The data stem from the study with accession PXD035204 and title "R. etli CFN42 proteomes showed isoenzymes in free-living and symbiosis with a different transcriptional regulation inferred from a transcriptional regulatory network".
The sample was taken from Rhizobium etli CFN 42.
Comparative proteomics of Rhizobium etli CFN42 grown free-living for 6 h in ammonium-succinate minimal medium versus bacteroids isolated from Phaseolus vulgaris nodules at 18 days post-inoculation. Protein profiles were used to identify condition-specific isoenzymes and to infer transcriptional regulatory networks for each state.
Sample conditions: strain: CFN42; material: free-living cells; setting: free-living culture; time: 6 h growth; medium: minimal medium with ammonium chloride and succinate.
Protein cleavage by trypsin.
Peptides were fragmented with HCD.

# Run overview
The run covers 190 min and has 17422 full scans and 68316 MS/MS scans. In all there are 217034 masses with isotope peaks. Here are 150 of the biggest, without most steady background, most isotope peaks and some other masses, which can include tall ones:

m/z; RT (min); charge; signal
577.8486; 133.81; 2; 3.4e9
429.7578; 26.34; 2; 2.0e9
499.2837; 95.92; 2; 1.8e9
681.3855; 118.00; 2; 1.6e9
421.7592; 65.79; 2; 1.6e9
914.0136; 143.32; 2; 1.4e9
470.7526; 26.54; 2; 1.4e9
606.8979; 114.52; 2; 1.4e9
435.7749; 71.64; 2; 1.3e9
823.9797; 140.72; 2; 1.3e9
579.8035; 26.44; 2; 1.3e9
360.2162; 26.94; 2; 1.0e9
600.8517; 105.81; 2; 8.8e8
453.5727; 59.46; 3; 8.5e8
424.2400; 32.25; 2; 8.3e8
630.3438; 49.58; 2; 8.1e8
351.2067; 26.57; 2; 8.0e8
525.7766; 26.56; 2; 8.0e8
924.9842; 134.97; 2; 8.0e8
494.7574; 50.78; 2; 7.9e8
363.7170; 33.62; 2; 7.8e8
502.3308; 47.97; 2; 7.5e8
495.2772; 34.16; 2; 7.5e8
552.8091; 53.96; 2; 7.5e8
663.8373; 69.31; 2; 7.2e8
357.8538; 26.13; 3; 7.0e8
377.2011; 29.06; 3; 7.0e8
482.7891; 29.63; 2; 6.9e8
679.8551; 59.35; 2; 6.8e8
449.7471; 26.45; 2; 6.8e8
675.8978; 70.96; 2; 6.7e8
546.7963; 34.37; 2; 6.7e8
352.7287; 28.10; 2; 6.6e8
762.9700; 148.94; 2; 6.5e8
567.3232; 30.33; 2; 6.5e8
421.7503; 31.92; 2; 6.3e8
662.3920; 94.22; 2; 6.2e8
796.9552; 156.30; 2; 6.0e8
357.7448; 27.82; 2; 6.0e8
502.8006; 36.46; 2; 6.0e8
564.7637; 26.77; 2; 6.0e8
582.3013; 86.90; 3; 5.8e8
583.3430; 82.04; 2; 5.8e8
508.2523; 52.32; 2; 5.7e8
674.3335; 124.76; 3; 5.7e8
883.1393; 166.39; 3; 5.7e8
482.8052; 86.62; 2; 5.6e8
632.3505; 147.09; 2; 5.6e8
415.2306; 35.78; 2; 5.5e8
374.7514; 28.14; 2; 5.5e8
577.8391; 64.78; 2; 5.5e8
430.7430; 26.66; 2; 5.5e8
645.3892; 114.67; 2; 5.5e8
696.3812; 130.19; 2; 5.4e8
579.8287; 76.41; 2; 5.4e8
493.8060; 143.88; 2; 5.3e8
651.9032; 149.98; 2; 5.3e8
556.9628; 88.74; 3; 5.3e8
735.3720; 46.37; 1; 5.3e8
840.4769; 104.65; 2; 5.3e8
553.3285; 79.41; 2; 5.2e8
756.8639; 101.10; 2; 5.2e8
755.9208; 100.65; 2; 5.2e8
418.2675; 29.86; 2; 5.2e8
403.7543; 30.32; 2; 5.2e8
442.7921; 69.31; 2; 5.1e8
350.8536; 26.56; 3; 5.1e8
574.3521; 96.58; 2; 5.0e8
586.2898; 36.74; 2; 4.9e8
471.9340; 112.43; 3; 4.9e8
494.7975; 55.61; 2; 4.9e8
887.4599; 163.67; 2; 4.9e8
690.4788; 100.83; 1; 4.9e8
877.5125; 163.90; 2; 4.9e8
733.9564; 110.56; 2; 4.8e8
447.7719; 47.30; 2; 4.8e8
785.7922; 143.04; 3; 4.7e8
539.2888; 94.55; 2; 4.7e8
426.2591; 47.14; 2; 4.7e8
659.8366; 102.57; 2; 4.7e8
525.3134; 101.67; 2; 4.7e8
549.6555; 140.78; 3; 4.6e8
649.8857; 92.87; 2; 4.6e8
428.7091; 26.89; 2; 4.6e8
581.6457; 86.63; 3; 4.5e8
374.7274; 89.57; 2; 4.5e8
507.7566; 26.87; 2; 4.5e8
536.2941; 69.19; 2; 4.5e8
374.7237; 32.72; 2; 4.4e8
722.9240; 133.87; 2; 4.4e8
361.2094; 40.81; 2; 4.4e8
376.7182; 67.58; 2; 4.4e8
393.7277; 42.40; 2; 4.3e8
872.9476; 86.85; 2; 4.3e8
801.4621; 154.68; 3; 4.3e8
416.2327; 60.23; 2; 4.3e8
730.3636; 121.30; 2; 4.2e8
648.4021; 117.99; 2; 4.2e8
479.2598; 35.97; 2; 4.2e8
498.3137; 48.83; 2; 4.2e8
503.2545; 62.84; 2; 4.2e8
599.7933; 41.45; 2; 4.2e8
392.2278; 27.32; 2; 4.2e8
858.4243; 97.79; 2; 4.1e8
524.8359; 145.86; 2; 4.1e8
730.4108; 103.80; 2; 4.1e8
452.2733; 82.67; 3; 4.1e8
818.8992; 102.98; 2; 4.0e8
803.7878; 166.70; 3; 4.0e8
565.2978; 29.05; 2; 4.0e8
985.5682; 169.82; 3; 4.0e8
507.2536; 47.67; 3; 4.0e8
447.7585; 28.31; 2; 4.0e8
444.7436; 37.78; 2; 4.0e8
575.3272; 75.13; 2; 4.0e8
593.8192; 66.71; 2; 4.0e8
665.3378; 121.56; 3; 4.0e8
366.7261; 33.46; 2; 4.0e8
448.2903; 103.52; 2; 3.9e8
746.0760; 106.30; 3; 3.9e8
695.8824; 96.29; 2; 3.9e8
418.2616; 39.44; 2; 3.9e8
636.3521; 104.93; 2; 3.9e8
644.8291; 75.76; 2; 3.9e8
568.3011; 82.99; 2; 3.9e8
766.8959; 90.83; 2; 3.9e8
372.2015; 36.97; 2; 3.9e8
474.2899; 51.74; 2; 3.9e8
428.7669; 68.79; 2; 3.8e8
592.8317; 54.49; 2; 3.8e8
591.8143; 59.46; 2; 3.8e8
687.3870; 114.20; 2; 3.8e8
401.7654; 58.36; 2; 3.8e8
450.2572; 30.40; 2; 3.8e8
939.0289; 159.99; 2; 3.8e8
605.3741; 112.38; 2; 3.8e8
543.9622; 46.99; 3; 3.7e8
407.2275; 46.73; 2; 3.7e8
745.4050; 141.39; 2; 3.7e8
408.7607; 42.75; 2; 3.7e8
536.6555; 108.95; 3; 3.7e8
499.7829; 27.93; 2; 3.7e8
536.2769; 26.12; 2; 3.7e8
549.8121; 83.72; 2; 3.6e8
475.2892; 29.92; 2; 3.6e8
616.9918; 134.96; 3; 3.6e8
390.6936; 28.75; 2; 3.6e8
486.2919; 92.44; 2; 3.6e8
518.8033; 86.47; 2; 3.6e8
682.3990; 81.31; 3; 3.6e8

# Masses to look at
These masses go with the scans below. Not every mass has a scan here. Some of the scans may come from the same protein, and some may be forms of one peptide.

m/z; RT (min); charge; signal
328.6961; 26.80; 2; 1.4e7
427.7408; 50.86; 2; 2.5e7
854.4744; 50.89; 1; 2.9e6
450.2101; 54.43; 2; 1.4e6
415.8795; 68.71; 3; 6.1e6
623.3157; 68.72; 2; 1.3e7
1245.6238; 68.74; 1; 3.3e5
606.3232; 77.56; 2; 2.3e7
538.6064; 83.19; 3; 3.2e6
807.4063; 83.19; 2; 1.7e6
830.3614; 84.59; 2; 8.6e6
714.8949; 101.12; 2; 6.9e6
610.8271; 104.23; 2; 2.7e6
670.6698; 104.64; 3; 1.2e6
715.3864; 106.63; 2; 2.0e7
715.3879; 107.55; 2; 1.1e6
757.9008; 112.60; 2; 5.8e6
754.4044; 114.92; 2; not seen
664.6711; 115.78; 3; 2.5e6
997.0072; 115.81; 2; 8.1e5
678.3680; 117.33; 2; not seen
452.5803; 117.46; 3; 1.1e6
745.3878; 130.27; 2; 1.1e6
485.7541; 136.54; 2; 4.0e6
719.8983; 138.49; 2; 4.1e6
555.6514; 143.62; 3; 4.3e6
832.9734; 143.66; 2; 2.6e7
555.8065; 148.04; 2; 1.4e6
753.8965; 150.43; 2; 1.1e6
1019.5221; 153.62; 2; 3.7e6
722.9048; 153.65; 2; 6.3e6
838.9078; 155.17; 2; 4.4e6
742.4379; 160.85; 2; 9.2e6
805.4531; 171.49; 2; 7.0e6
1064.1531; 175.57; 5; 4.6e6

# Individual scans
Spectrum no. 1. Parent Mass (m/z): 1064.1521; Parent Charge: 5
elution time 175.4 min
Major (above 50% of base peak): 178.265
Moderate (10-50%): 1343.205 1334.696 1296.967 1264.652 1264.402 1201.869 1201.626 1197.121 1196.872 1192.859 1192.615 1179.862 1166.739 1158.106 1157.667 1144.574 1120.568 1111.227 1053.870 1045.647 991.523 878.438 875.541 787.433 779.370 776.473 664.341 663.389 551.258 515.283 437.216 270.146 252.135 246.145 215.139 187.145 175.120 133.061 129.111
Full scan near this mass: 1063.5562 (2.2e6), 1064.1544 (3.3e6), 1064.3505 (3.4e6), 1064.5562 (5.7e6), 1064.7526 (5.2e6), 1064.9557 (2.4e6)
Peak identities: no ion series assigned
What it could be: no reliable match

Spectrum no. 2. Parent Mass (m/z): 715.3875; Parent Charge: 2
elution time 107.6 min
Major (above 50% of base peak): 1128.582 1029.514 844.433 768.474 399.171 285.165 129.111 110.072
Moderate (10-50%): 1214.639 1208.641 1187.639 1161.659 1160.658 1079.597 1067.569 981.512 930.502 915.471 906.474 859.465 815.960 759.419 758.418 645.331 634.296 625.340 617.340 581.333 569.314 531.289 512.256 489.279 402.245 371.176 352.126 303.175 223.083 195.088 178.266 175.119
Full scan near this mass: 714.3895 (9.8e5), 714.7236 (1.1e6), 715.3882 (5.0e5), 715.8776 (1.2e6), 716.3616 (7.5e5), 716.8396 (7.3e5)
Peak identities: [(175.12, "y(1)"), (930.50, "y(9)"), (859.47, "y(8)"), (645.33, "y(6)"), (1187.64, "y(12)"), (531.29, "y(5)"), (758.42, "y(7)")]
What it could be:
1) IESGLATINGN[+0.9840]LAR (75%)
2) IESGLATIN[+0.9840]GNLAR (5%)
3) something else (20%)
The peaks do not settle the modification site.
Protein: 3-hydroxybutyryl-CoA dehydrogenase protein (hbdA, Q2K3P4), if the peptide is right

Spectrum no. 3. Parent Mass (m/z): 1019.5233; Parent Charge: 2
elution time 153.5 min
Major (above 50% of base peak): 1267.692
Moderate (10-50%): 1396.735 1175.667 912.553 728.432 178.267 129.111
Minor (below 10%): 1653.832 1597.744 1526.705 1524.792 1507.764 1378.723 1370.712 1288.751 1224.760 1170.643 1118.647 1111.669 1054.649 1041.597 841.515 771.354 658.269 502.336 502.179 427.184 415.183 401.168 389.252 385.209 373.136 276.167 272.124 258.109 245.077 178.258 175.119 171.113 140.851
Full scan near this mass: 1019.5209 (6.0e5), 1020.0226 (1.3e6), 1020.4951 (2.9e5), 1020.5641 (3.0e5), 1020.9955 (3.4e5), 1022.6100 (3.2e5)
Peak identities: [(1267.69, "y(11)"), (728.43, "y(6)"), (1396.74, "y(12)"), (912.55, "y(8)"), (841.52, "y(7)"), (771.35, "b(7)"), (1041.60, "y(9)"), (175.12, "y(1)"), (245.08, "int(DE)"), (373.14, "int(DEQ)"), (1524.79, "y(13)"), (258.11, "int(EQ)"), (385.21, "b(4)"), (1378.72, "y(12)-H2O"), (276.17, "y(2)"), (502.34, "y(4)"), (502.18, "int(DEQE)"), (389.25, "y(3)"), (1507.76, "y(13)-NH3"), (1170.64, "y(10)"), (272.12, "int(GVD)"), (427.18, "int(PEEA)"), (1653.83, "y(14)"), (171.11, "b(2)"), (401.17, "int(GVDE)")]
What it could be:
1) IGVDEQEPEEALPELITR (99%)
Protein: tRNA-dihydrouridine(20/20a) synthase (dusA, Q2K743)

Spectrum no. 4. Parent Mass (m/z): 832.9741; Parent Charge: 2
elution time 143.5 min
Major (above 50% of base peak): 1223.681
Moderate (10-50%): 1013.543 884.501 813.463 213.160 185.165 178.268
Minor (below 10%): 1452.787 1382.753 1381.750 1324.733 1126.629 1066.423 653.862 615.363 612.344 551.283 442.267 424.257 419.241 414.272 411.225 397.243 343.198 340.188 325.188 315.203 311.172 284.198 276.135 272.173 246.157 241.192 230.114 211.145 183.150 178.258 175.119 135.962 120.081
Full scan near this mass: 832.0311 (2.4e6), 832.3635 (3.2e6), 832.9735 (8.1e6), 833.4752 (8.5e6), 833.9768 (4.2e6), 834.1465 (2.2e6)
Peak identities: [(1223.68, "y(11)"), (813.46, "y(7)"), (884.50, "y(8)"), (1013.54, "y(9)"), (185.17, "a(2)"), (213.16, "b(2)"), (1126.63, "y(10)"), (1452.79, "y(14)"), (183.15, "int(PL-CO)"), (612.34, "y(11)²⁺"), (411.23, "int(PLEA)"), (340.19, "int(PLE)"), (615.36, "y(5)"), (272.17, "y(2)"), (1382.75, "y(13) iso1"), (1381.75, "y(13)"), (414.27, "a(5)"), (211.15, "int(PL)"), (230.11, "int(AGT)"), (424.26, "b(5)-H2O"), (442.27, "b(5)"), (419.24, "y(3)"), (284.20, "b(3)"), (653.86, "y(12)-H2O²⁺"), (1324.73, "y(12)"), (175.12, "y(1)"), (120.08, "imm. F")]
What it could be:
1) LVAGTPLEAPTPVFPR (99%)
Protein: Methionine--tRNA ligase (metS, Q2K896)

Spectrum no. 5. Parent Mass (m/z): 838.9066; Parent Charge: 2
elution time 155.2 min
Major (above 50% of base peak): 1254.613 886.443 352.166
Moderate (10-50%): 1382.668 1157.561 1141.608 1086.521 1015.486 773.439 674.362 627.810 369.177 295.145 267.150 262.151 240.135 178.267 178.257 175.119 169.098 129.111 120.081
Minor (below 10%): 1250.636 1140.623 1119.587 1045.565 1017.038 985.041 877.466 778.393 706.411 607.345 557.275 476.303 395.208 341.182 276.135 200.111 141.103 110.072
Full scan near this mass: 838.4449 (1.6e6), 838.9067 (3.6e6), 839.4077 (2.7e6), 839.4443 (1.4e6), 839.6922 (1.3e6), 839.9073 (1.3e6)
Peak identities: [(1254.61, "y(11)"), (352.17, "b(3)"), (886.44, "y(7)"), (267.15, "a(2)"), (1086.52, "y(9)"), (120.08, "imm. F"), (674.36, "y(5)"), (295.15, "b(2)"), (369.18, "int(PAAE)"), (627.81, "y(11)²⁺"), (1157.56, "y(10)"), (1015.49, "y(8)"), (1382.67, "y(13)"), (240.14, "int(APA)"), (169.10, "int(AP)"), (175.12, "y(1)"), (141.10, "int(AP-CO)"), (276.14, "int(FGA)")]
What it could be:
1) FFGAPAAEPDWEALR (99%)
Protein: tRNA-dihydrouridine(20/20a) synthase (dusA, Q2K743)

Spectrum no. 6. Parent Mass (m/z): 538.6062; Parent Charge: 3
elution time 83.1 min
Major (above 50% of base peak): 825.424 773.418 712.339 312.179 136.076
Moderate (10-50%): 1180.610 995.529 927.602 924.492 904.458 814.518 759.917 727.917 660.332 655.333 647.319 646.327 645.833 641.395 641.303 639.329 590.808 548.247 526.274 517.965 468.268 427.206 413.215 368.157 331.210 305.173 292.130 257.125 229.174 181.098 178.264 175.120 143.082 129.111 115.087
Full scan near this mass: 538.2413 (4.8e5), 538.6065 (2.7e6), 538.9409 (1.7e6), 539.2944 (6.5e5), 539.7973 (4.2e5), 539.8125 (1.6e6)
Peak identities: [(136.08, "imm. Y"), (825.42, "y(7)"), (712.34, "y(6)"), (312.18, "y(2)"), (641.30, "y(5)"), (924.49, "y(8)"), (115.09, "a(2)"), (995.53, "y(9)"), (292.13, "int(YQ)"), (175.12, "y(1)"), (646.33, "y(12)-NH3²⁺"), (590.81, "y(11)²⁺"), (526.27, "y(4)"), (143.08, "b(2)"), (257.13, "int(NAA)"), (1180.61, "y(11)"), (427.21, "y(3)"), (548.25, "b(5)"), (645.83, "y(12)-H2O²⁺"), (413.22, "y(7)²⁺")]
What it could be:
1) AAYQNAAVLADVDHR (99%)
Protein: tRNA-dihydrouridine(20/20a) synthase (dusA, Q2K743)

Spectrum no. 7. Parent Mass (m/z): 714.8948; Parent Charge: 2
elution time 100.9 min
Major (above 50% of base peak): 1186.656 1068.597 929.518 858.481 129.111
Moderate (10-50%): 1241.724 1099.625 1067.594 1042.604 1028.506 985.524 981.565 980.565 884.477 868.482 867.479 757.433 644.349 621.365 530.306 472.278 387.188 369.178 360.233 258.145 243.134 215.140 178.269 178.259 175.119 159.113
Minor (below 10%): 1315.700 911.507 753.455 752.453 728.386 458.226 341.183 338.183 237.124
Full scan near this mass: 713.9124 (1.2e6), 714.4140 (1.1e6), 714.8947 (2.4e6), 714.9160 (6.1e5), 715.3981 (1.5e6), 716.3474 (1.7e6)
Peak identities: [(929.52, "y(9)"), (858.48, "y(8)"), (1186.66, "y(12)"), (644.35, "y(6)"), (757.43, "y(7)"), (215.14, "a(2)"), (243.13, "b(2)"), (175.12, "y(1)"), (1099.63, "y(11)"), (530.31, "y(5)"), (258.15, "int(SGL)"), (387.19, "b(4)"), (369.18, "b(4)-H2O"), (1042.60, "y(10)"), (1315.70, "y(13)"), (911.51, "y(9)-H2O")]
What it could be:
1) IESGLATINGNLAR (99%)
Protein: 3-hydroxybutyryl-CoA dehydrogenase protein (hbdA, Q2K3P4)

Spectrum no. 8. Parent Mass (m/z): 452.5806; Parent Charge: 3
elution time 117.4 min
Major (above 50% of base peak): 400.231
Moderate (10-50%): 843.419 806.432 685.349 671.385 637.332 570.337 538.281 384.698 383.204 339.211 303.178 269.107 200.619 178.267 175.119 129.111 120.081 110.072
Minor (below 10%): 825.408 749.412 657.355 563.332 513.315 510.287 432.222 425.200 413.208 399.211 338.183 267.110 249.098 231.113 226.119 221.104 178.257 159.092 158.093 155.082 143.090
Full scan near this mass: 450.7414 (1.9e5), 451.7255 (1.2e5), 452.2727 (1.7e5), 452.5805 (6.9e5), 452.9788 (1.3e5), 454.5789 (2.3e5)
Peak identities: [(400.23, "y(4)"), (120.08, "imm. F"), (538.28, "b(5)"), (200.62, "y(4)²⁺"), (175.12, "y(1)"), (570.34, "y(6)"), (110.07, "imm. H"), (671.39, "y(7)"), (384.70, "b(7)-H2O²⁺"), (843.42, "b(8)"), (685.35, "b(6)"), (383.20, "y(4)-NH3"), (303.18, "y(3)"), (269.11, "b(2)"), (510.29, "a(5)"), (425.20, "b(4)"), (155.08, "int(PG)"), (825.41, "b(8)-H2O"), (413.21, "b(8)-H2O²⁺"), (226.12, "int(PGA)"), (513.32, "y(5)"), (657.36, "a(6)"), (158.09, "y(1)-NH3")]
What it could be:
1) HMVGLFTGLPGAR (99%)
Protein: tRNA-dihydrouridine(20/20a) synthase (dusA, Q2K743)

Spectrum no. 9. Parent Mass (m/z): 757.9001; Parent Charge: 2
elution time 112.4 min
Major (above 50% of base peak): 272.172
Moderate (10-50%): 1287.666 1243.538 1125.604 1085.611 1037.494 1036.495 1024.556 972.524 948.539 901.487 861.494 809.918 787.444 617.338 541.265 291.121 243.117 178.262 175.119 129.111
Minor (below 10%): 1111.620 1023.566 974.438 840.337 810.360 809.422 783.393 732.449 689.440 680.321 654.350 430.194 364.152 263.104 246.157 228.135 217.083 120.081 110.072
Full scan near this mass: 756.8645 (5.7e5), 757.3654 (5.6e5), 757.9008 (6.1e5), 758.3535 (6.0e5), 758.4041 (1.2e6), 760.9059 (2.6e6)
Peak identities: [(972.52, "y(10)"), (901.49, "y(9)"), (617.34, "y(6)"), (175.12, "y(1)"), (787.44, "y(8)"), (1287.67, "y(13)"), (1085.61, "y(11)"), (228.14, "b(2)"), (430.19, "b(4)")]
What it could be:
1) INSDLANGIGNLASR (99%)
Protein: Methionine--tRNA ligase (metS, Q2K896)

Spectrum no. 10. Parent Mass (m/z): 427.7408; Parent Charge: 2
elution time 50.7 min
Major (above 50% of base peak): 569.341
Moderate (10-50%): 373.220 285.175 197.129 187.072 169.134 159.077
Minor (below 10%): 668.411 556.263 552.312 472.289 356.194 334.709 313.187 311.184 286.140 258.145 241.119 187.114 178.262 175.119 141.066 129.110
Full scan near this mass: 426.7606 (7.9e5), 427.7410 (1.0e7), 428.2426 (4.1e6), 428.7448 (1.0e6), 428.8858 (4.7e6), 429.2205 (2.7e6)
Peak identities: [(569.34, "y(5)"), (373.22, "y(3)"), (187.07, "b(2)"), (169.13, "int(VP-CO)"), (159.08, "a(2)"), (285.18, "y(5)²⁺"), (197.13, "int(VP)"), (356.19, "y(3)-NH3"), (175.12, "y(1)"), (668.41, "y(6)"), (472.29, "y(4)"), (286.14, "b(3)"), (552.31, "y(5)-NH3"), (258.15, "a(3)"), (334.71, "y(6)²⁺")]
What it could be:
1) GEVPVPTR (99%)
Protein: 3-hydroxybutyryl-CoA dehydrogenase protein (hbdA, Q2K3P4)

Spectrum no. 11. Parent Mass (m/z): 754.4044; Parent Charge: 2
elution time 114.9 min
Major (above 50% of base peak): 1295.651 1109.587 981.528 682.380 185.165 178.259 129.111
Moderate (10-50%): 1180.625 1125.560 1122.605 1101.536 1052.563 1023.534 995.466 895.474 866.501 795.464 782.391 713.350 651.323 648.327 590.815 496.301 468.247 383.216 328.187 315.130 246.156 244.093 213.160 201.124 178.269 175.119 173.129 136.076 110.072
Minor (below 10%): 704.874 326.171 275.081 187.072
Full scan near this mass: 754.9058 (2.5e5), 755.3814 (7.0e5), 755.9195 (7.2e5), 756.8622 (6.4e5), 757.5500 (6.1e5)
Peak identities: [(1295.65, "y(12)"), (1109.59, "y(10)"), (682.38, "y(5)"), (185.17, "a(2)"), (981.53, "y(8)"), (866.50, "y(7)"), (328.19, "b(3)"), (1180.63, "y(11)"), (383.22, "y(3)"), (213.16, "b(2)"), (175.12, "y(1)"), (795.46, "y(6)"), (1052.56, "y(9)"), (496.30, "y(4)"), (315.13, "int(DAGA)"), (246.16, "y(2)"), (648.33, "y(12)²⁺"), (244.09, "int(DAG)"), (110.07, "imm. H"), (713.35, "b(8)"), (590.82, "y(11)²⁺"), (704.87, "y(13)²⁺"), (187.07, "int(DA)")]
What it could be:
1) VLDAGADAIWIHAR (99%)
Protein: tRNA-dihydrouridine(20/20a) synthase (dusA, Q2K743)

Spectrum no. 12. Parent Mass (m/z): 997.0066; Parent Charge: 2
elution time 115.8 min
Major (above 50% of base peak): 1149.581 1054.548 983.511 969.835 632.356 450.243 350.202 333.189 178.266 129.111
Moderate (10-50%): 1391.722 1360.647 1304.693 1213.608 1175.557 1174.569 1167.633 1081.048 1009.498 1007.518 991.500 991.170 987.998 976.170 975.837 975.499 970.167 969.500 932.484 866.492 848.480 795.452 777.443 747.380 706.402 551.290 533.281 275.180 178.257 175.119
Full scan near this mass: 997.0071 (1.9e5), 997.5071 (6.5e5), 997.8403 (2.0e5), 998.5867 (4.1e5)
Peak identities: [(1054.55, "y(10)"), (632.36, "y(6)"), (983.51, "y(9)"), (1167.63, "y(11)"), (1391.72, "y(13)"), (747.38, "y(7)"), (988.00, "parent-NH3²⁺"), (1304.69, "y(12)"), (175.12, "y(1)"), (1360.65, "b(13)"), (1009.50, "b(10)")]
What it could be:
1) TLDEAASHLAHVDGVMLGR as its M+1 isotope (90%)
Protein: tRNA-dihydrouridine(20/20a) synthase (dusA, Q2K743)

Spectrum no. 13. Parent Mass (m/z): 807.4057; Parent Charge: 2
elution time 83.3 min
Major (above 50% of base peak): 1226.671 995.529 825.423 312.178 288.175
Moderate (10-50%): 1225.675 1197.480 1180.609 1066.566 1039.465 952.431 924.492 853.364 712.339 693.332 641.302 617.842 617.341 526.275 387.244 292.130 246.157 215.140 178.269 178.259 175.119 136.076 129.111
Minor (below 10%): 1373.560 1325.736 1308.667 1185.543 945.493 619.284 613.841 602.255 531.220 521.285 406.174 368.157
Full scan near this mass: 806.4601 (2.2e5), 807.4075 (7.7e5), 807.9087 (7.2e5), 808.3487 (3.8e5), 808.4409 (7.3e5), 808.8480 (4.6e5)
The same neutral mass as scan 6, at another charge and at about the same time. The peaks in common include scan 6's y(2), y(4), y(5), y(6), y(7), y(8), y(9) and y(11).
Peak identities: [(312.18, "y(2)"), (995.53, "y(9)"), (825.42, "y(7)"), (1180.61, "y(11)"), (924.49, "y(8)"), (1066.57, "y(10)"), (136.08, "imm. Y"), (712.34, "y(6)"), (292.13, "int(YQ)"), (175.12, "y(1)"), (526.28, "y(4)"), (641.30, "y(5)"), (1308.67, "y(12)"), (602.26, "b(6)-NH3"), (531.22, "b(5)-NH3"), (619.28, "b(6)"), (406.17, "int(YQN)")]
What it could be:
1) AAYQNAAVLADVDHR (99%)
Protein: tRNA-dihydrouridine(20/20a) synthase (dusA, Q2K743)

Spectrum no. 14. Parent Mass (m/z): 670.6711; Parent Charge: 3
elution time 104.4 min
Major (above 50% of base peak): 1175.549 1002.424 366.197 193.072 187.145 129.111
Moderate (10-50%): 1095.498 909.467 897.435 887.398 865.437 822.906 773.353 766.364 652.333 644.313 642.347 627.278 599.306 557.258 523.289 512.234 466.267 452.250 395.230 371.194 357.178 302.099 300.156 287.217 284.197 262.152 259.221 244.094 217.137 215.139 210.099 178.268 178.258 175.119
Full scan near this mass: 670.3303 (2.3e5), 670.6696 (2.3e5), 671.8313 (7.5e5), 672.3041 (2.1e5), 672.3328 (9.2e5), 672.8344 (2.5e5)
Peak identities: no ion series assigned
What it could be: not identified

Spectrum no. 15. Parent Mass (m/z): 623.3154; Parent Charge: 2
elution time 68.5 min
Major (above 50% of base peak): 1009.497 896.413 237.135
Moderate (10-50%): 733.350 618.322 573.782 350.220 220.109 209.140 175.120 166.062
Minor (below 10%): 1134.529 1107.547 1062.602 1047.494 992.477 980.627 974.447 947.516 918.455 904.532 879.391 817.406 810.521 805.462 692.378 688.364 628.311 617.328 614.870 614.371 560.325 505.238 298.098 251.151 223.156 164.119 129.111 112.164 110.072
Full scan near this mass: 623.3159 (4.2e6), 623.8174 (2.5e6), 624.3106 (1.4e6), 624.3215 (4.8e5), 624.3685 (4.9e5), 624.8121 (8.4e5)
Peak identities: [(1009.50, "y(8)"), (237.14, "b(2)"), (896.41, "y(7)"), (350.22, "b(3)"), (573.78, "y(9)²⁺"), (618.32, "y(5)"), (733.35, "y(6)"), (175.12, "y(1)"), (209.14, "a(2)"), (110.07, "imm. H"), (251.15, "int(HI)"), (223.16, "int(HI-CO)"), (505.24, "y(4)"), (628.31, "b(5)"), (879.39, "y(7)-NH3"), (992.48, "y(8)-NH3")]
What it could be:
1) VHIYDLSQDR (99%)
Protein: 3-hydroxybutyryl-CoA dehydrogenase protein (hbdA, Q2K3P4)
Likely co-fragmented peptide: LSETEAAELER, 2+, precursor 624.31. Ions: y(5) 617.33, y(6) 688.36, y(7) 817.41, y(8) 918.46, y(9) 1047.49, y(10) 1134.53

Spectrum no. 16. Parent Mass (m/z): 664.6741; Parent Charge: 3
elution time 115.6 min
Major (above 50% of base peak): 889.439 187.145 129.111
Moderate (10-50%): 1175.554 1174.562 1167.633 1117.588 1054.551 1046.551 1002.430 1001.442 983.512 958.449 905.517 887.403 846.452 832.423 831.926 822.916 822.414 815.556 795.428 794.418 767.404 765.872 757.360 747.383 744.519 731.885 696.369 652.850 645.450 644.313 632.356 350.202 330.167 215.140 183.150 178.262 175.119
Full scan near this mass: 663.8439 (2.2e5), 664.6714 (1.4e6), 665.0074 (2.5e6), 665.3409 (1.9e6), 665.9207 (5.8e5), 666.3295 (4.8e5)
Peak identities: [(187.15, "a(2)"), (889.44, "y(17)²⁺"), (1054.55, "y(10)"), (632.36, "y(6)"), (747.38, "y(7)"), (767.40, "y(15)²⁺"), (215.14, "b(2)"), (822.92, "y(16)-H2O²⁺"), (983.51, "y(9)"), (846.45, "y(8)"), (731.89, "y(14)²⁺"), (831.93, "y(16)²⁺"), (175.12, "y(1)"), (696.37, "y(13)²⁺"), (330.17, "b(3)"), (1167.63, "y(11)"), (652.85, "y(12)²⁺")]
What it could be:
1) TLDEAASHLAHVDGVMLGR (99%)
Protein: tRNA-dihydrouridine(20/20a) synthase (dusA, Q2K743)

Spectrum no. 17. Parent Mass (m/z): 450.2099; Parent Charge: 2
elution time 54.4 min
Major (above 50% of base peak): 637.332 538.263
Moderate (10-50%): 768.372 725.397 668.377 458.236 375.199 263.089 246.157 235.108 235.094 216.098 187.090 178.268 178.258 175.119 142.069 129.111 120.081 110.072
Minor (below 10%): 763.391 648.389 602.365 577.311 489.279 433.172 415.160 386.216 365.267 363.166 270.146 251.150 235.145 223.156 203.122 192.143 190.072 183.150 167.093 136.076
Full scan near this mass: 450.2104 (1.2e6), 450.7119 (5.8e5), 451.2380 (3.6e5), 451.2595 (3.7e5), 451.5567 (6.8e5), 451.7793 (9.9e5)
Peak identities: [(637.33, "y(5)"), (538.26, "y(4)"), (235.09, "a(2)"), (768.37, "y(6)"), (175.12, "y(1)"), (263.09, "b(2)"), (375.20, "y(3)"), (235.11, "int(YA)"), (136.08, "imm. Y")]
What it could be:
1) MMVYAER (99%)
Protein: tRNA-dihydrouridine(20/20a) synthase (dusA, Q2K743)

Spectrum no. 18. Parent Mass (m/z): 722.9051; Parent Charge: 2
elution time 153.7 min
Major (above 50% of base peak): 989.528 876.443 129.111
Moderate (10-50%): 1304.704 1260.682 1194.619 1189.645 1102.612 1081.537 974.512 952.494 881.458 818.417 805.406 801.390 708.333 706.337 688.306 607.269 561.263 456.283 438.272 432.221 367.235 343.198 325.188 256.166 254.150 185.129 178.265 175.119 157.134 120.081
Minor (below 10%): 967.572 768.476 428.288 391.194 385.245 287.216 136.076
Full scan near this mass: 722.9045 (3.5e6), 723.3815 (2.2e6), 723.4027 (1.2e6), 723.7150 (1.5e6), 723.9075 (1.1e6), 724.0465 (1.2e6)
Peak identities: [(989.53, "y(9)"), (876.44, "y(8)"), (805.41, "y(7)"), (706.34, "y(6)"), (325.19, "b(4)-H2O"), (185.13, "b(2)"), (607.27, "y(5)"), (175.12, "y(1)"), (438.27, "b(5)-H2O"), (1189.65, "y(11)"), (157.13, "a(2)"), (1102.61, "y(10)"), (1260.68, "y(12)"), (343.20, "b(4)"), (456.28, "b(5)"), (256.17, "b(3)"), (428.29, "a(5)"), (385.25, "int(LASI)"), (391.19, "y(3)")]
What it could be:
1) ALASIIAVVSETDR (99%)
Protein: Methionine--tRNA ligase (metS, Q2K896)

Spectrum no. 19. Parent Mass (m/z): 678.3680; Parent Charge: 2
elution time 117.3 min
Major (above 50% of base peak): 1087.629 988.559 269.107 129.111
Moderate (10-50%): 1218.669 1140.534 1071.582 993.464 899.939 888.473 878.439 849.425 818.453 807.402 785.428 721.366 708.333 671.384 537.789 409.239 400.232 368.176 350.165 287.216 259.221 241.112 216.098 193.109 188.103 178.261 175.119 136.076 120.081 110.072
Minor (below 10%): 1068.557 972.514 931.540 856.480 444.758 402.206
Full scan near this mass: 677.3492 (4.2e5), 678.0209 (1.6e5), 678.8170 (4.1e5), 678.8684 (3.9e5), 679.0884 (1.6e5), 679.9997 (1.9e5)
Same neutral mass as scan 8, at another charge and at about the same time. Shared peaks include that scan's b(2), y(1), y(4) and y(7).
Peak identities: [(1087.63, "y(11)"), (269.11, "b(2)"), (988.56, "y(10)"), (110.07, "imm. H"), (1218.67, "y(12)"), (818.45, "y(8)"), (350.17, "b(3)-H2O"), (175.12, "y(1)"), (120.08, "imm. F"), (368.18, "b(3)"), (241.11, "a(2)"), (671.38, "y(7)"), (400.23, "y(4)"), (931.54, "y(9)")]
What it could be:
1) HMVGLFTGLPGAR (99%)
Protein: tRNA-dihydrouridine(20/20a) synthase (dusA, Q2K743)

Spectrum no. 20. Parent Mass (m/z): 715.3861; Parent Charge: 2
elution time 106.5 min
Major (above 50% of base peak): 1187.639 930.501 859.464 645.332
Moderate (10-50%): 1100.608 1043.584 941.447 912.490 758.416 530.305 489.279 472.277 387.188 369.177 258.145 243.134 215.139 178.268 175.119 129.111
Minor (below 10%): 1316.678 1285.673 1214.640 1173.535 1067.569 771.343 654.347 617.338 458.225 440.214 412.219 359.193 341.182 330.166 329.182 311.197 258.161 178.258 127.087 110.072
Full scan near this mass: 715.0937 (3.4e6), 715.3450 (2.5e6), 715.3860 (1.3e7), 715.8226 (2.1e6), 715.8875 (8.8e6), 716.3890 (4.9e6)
Compared with scan 7, the neutral mass is about 0.98 Da heavier. Shared peaks include that scan's b(2), b(4), y(1) and y(5). Moved by the same mass: that scan's y(6) to 645.33, y(7) to 758.42, y(8) to 859.46, y(9) to 930.50, y(10) to 1043.58.
Peak identities: [(930.50, "y(9)"), (645.33, "y(6)"), (859.46, "y(8)"), (1187.64, "y(12)"), (758.42, "y(7)"), (530.31, "y(5)"), (215.14, "a(2)"), (243.13, "b(2)"), (1100.61, "y(11)"), (258.15, "int(SGL)"), (387.19, "b(4)"), (369.18, "b(4)-H2O"), (1043.58, "y(10)"), (175.12, "y(1)"), (912.49, "y(9)-H2O"), (329.18, "int(SGLA)"), (654.35, "b(7)-H2O"), (359.19, "a(4)"), (330.17, "b(3)"), (1316.68, "y(13)")]
What it could be:
1) IESGLATIN[+0.9840]GNLAR (99%)
Protein: 3-hydroxybutyryl-CoA dehydrogenase protein (hbdA, Q2K3P4)

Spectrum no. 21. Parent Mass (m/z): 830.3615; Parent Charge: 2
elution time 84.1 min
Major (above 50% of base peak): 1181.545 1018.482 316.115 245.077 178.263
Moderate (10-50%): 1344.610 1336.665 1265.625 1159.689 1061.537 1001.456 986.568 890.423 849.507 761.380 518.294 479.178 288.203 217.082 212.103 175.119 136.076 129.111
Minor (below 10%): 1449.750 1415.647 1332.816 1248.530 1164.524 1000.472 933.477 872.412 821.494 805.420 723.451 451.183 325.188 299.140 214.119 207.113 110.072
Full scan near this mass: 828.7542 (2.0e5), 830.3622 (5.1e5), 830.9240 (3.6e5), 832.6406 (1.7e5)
Peak identities: [(1181.55, "y(9)"), (245.08, "b(2)"), (316.12, "b(3)"), (1018.48, "y(8)"), (890.42, "y(7)"), (1344.61, "y(10)"), (136.08, "imm. Y"), (761.38, "y(6)"), (175.12, "y(1)"), (1001.46, "y(8)-NH3"), (217.08, "a(2)"), (288.20, "y(2)"), (479.18, "b(4)"), (518.29, "y(4)"), (1000.47, "y(8)-H2O"), (1415.65, "y(11)"), (1164.52, "y(9)-NH3"), (451.18, "a(4)"), (872.41, "y(7)-H2O")]
What it could be:
1) DEAYYQENETELR (99%)
Protein: Methionine--tRNA ligase (metS, Q2K896)

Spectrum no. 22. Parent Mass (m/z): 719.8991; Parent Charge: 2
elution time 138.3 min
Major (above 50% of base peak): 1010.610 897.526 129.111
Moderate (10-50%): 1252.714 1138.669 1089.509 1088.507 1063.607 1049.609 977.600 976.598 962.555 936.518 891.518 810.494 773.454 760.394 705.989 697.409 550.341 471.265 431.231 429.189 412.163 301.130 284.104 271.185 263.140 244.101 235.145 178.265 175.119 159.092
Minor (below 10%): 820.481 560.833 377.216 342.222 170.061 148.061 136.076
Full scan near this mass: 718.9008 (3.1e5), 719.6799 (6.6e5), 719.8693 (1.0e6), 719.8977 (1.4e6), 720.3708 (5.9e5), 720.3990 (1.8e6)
Peak identities: [(175.12, "y(1)"), (936.52, "y(8)"), (1049.61, "y(9)"), (773.45, "y(7)"), (136.08, "imm. Y")]
What it could be:
1) MGTVLYVTAEVVR as its M+1 isotope (55%)
2) something else (45%)
Protein: Methionine--tRNA ligase (metS, Q2K896), if the peptide is right

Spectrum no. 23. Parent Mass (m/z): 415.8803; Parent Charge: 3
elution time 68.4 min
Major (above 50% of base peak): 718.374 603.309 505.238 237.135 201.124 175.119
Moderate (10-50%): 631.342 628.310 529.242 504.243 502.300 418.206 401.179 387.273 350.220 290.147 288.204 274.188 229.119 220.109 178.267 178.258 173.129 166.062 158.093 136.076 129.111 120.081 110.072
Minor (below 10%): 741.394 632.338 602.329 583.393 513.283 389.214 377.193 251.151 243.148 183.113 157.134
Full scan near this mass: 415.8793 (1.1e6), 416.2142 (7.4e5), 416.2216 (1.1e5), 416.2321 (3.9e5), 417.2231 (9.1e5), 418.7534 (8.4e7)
The same neutral mass as scan 15, at another charge and at about the same time. Shared peaks include scan 15's b(2), b(3), b(5), y(1) and y(4).
Peak identities: [(201.12, "int(LS)"), (505.24, "y(4)"), (175.12, "y(1)"), (237.14, "b(2)"), (628.31, "b(5)"), (418.21, "y(3)"), (350.22, "b(3)"), (290.15, "y(2)"), (401.18, "y(3)-NH3"), (110.07, "imm. H"), (173.13, "int(LS-CO)"), (136.08, "imm. Y"), (529.24, "int(HIYD)"), (158.09, "y(1)-NH3"), (229.12, "int(DL)"), (183.11, "int(LS-H2O)"), (251.15, "int(HI)"), (741.39, "b(6)"), (513.28, "b(4)")]
What it could be:
1) VHIYDLSQDR (99%)
Protein: 3-hydroxybutyryl-CoA dehydrogenase protein (hbdA, Q2K3P4)

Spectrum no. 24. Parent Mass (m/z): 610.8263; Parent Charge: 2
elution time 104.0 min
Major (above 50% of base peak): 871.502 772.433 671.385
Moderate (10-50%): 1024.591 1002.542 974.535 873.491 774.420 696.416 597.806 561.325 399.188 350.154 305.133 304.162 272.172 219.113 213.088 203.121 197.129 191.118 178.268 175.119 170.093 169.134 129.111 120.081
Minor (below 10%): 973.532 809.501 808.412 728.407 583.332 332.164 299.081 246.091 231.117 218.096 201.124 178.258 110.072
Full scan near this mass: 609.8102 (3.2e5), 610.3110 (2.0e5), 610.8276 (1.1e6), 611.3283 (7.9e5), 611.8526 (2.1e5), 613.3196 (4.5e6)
Peak identities: [(671.39, "y(7)"), (772.43, "y(8)"), (871.50, "y(9)"), (219.11, "b(2)"), (191.12, "a(2)"), (350.15, "b(3)"), (1002.54, "y(10)"), (175.12, "y(1)"), (120.08, "imm. F"), (203.12, "int(MV-CO)"), (332.16, "int(MVT)"), (231.12, "int(MV)"), (201.12, "int(VT)")]
What it could be:
1) AFMVTPTAGGIR (90%)
Protein: Probable D-amino acid dehydrogenase protein (RHE_CH00451, Q2KD14)

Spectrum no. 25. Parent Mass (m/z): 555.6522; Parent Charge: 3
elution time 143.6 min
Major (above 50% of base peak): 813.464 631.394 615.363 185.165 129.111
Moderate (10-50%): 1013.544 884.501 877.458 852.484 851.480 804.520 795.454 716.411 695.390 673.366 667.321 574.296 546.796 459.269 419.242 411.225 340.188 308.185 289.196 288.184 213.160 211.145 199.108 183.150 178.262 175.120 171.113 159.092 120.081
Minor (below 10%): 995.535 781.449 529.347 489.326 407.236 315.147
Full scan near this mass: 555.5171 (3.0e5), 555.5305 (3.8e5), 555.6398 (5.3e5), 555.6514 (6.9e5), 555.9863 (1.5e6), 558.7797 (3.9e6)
The same neutral mass as scan 4, at another charge and at about the same time. Shared peaks include scan 4's b(2), y(1), y(3), y(5), y(7), y(8) and y(9).
Peak identities: [(813.46, "y(7)"), (615.36, "y(5)"), (185.17, "a(2)"), (308.19, "y(5)²⁺"), (213.16, "b(2)"), (795.45, "y(7)-H2O"), (884.50, "y(8)"), (852.48, "b(9)"), (411.23, "int(PLEA)"), (340.19, "int(PLE)"), (175.12, "y(1)"), (1013.54, "y(9)"), (419.24, "y(3)"), (171.11, "int(VA)"), (199.11, "int(TP)"), (183.15, "int(PL-CO)"), (716.41, "y(6)"), (211.15, "int(PL)"), (120.08, "imm. F"), (407.24, "y(7)²⁺"), (995.54, "y(9)-H2O"), (781.45, "b(8)")]
What it could be:
1) LVAGTPLEAPTPVFPR (99%)
Protein: Methionine--tRNA ligase (metS, Q2K896)

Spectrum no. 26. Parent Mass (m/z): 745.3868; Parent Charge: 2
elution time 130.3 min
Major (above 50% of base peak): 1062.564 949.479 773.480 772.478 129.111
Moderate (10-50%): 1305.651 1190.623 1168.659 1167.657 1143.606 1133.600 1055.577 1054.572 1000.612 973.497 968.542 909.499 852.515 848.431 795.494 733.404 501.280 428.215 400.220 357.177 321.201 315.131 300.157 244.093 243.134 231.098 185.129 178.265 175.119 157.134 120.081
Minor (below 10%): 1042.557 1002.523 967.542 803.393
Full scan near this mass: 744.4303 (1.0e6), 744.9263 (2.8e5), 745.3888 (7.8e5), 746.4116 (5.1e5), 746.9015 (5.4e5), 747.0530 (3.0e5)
Peak identities: [(949.48, "y(8)"), (1062.56, "y(9)"), (175.12, "y(1)"), (848.43, "y(7)"), (1305.65, "y(12)"), (428.22, "b(5)"), (1190.62, "y(11)"), (733.40, "y(6)"), (244.09, "int(ADG)"), (357.18, "b(4)"), (315.13, "int(ADGA)"), (185.13, "b(2)"), (300.16, "b(3)"), (1133.60, "y(10)"), (157.13, "a(2)"), (400.22, "a(5)")]
What it could be:
1) LADGAITDLNVMTR (99%)
Protein: Hypothetical conserved protein (RHE_PE00069, Q2K064)

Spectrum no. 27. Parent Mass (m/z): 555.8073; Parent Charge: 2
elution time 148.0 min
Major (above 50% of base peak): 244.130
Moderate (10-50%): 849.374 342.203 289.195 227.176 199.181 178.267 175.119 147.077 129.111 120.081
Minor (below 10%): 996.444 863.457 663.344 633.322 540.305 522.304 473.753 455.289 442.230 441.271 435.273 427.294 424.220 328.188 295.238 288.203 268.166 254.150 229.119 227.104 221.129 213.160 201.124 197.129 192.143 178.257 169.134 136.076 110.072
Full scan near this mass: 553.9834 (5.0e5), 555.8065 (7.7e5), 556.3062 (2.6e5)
Peak identities: [(244.13, "y(2)"), (342.20, "b(3)"), (199.18, "a(2)"), (147.08, "y(1)"), (227.18, "b(2)"), (455.29, "b(4)"), (441.27, "int(LDIV)"), (427.29, "a(4)"), (229.12, "int(LD)"), (201.12, "int(LD-CO)"), (328.19, "int(DIV)"), (227.10, "y(2)-NH3"), (442.23, "y(4)"), (424.22, "y(4)-H2O"), (213.16, "int(IV)")]
What it could be:
1) LLDIVDPTPQ (99%)
Protein: Small ribosomal subunit protein uS10 (rpsJ, Q2K9L7)

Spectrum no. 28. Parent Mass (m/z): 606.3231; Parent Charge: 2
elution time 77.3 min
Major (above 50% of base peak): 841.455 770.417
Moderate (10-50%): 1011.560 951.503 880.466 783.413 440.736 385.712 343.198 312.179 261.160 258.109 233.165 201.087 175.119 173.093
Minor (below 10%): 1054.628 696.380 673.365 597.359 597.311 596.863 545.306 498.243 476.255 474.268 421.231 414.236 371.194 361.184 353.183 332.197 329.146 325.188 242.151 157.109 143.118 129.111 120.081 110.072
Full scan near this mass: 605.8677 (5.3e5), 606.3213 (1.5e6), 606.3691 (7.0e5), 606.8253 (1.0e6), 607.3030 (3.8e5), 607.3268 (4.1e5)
Peak identities: [(770.42, "y(7)"), (841.46, "y(8)"), (258.11, "b(3)"), (1011.56, "y(10)"), (385.71, "y(7)²⁺"), (343.20, "a(4)"), (175.12, "y(1)"), (201.09, "b(2)"), (173.09, "a(2)"), (371.19, "b(4)"), (545.31, "y(5)"), (421.23, "y(8)²⁺"), (361.18, "y(3)"), (157.11, "y(1)-H2O"), (474.27, "y(4)"), (242.15, "int(GIA)"), (673.37, "y(6)"), (353.18, "b(4)-H2O")]
What it could be:
1) AEGIAPQALADR (99%)
Protein: Methionine--tRNA ligase (metS, Q2K896)
Likely co-fragmented peptide: FLAPSVVADHR, 2+, precursor 606.33. Ions: b(2) 261.16, y(2) 312.18, b(3) 332.20, y(4) 498.24, y(5) 597.31, y(6) 696.38, y(7) 783.41, y(8) 880.47, y(9) 951.50

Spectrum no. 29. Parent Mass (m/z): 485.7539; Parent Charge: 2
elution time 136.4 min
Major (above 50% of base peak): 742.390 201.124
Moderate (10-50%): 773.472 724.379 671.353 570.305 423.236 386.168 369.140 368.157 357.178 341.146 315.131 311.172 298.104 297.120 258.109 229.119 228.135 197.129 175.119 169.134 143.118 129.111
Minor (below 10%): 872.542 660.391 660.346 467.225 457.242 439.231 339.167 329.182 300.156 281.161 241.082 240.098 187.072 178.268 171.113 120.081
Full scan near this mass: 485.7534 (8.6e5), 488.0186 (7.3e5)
Peak identities: [(201.12, "a(2)"), (742.39, "y(6)"), (671.35, "y(5)"), (229.12, "b(2)"), (570.31, "y(4)"), (175.12, "y(1)"), (724.38, "y(6)-H2O"), (423.24, "y(3)"), (120.08, "imm. F"), (300.16, "b(3)")]
What it could be:
1) DIATFFTR (90%)
Protein: Probable sugar ABC transporter, substrate-binding protein (RHE_PE00359, Q2K100)

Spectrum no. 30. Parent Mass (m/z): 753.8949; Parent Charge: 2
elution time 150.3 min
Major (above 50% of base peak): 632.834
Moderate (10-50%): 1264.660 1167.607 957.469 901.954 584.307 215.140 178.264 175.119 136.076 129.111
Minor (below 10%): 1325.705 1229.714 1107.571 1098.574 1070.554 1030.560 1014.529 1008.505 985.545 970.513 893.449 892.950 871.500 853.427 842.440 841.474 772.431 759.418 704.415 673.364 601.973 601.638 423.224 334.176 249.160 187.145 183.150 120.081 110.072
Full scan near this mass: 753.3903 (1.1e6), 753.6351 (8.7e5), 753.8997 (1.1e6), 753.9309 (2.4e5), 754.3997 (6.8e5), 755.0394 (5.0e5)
Peak identities: [(632.83, "y(10)²⁺"), (1167.61, "y(9)"), (136.08, "imm. Y"), (584.31, "y(9)²⁺"), (175.12, "y(1)"), (1264.66, "y(10)"), (215.14, "a(2)"), (842.44, "y(6)"), (423.22, "int(PPLD)")]
What it could be:
1) EIPPLDYEIVYR (99%)
Protein: tRNA-dihydrouridine(20/20a) synthase (dusA, Q2K743)

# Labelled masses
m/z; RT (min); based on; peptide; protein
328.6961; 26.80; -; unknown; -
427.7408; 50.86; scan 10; GEVPVPTR; hbdA
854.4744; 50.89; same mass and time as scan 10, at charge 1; GEVPVPTR; hbdA
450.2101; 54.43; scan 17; MMVYAER; dusA
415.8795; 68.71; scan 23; VHIYDLSQDR; hbdA
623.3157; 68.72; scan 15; VHIYDLSQDR; hbdA
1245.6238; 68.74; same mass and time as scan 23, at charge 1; VHIYDLSQDR; hbdA
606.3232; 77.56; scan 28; AEGIAPQALADR; metS
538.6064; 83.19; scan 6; AAYQNAAVLADVDHR; dusA
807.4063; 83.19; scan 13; AAYQNAAVLADVDHR; dusA
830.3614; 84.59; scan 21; DEAYYQENETELR; metS
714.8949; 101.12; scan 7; IESGLATINGNLAR; hbdA
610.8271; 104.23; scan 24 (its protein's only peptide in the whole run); AFMVTPTAGGIR; Probable D-amino acid dehydrogenase protein (Q2KD14) (rests on one peptide)
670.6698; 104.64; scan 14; unknown; -
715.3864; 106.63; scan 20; IESGLATIN[+0.9840]GNLAR; hbdA
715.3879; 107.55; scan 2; IESGLATINGN[+0.9840]LAR (uncertain); hbdA, if the peptide is right
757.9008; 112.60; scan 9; INSDLANGIGNLASR; metS
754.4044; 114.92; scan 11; VLDAGADAIWIHAR; dusA
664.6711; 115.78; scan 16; TLDEAASHLAHVDGVMLGR; dusA
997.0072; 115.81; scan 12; TLDEAASHLAHVDGVMLGR as its M+1 isotope; dusA
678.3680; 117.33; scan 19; HMVGLFTGLPGAR; dusA
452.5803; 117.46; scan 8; HMVGLFTGLPGAR; dusA
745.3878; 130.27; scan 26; LADGAITDLNVMTR; Hypothetical conserved protein (Q2K064)
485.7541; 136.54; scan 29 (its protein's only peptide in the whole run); DIATFFTR; Probable sugar ABC transporter, substrate-binding protein (Q2K100) (rests on one peptide)
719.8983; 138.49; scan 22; MGTVLYVTAEVVR as its M+1 isotope (uncertain); metS, if the peptide is right
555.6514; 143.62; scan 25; LVAGTPLEAPTPVFPR; metS
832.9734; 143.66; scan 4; LVAGTPLEAPTPVFPR; metS
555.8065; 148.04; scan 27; LLDIVDPTPQ; rpsJ
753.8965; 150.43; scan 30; EIPPLDYEIVYR; dusA
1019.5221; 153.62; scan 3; IGVDEQEPEEALPELITR; dusA
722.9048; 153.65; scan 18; ALASIIAVVSETDR; metS
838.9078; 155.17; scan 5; FFGAPAAEPDWEALR; dusA
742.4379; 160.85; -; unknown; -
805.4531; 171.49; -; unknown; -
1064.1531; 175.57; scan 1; unknown; -

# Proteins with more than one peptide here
- Scans 3, 5, 6, 8, 11, 12, 13, 16, 17, 19 and 30: 8 peptides of tRNA-dihydrouridine(20/20a) synthase (dusA, Q2K743). These scans cover residues 125-156, 170-181, 199-247, 250-256 and 270-282 of its 321 residues.
- Scans 4, 9, 18, 21, 25 and 28: 5 peptides of Methionine--tRNA ligase (metS, Q2K896). These scans cover residues 64-75, 132-144, 350-364, 413-426 and 495-510 of its 516 residues. Scan 22 may belong here too.
- Scans 7, 10, 15, 20 and 23: 3 peptides of 3-hydroxybutyryl-CoA dehydrogenase protein (hbdA, Q2K3P4). These scans cover residues 31-54 and 286-293 of its 293 residues. Scan 2 may belong here too.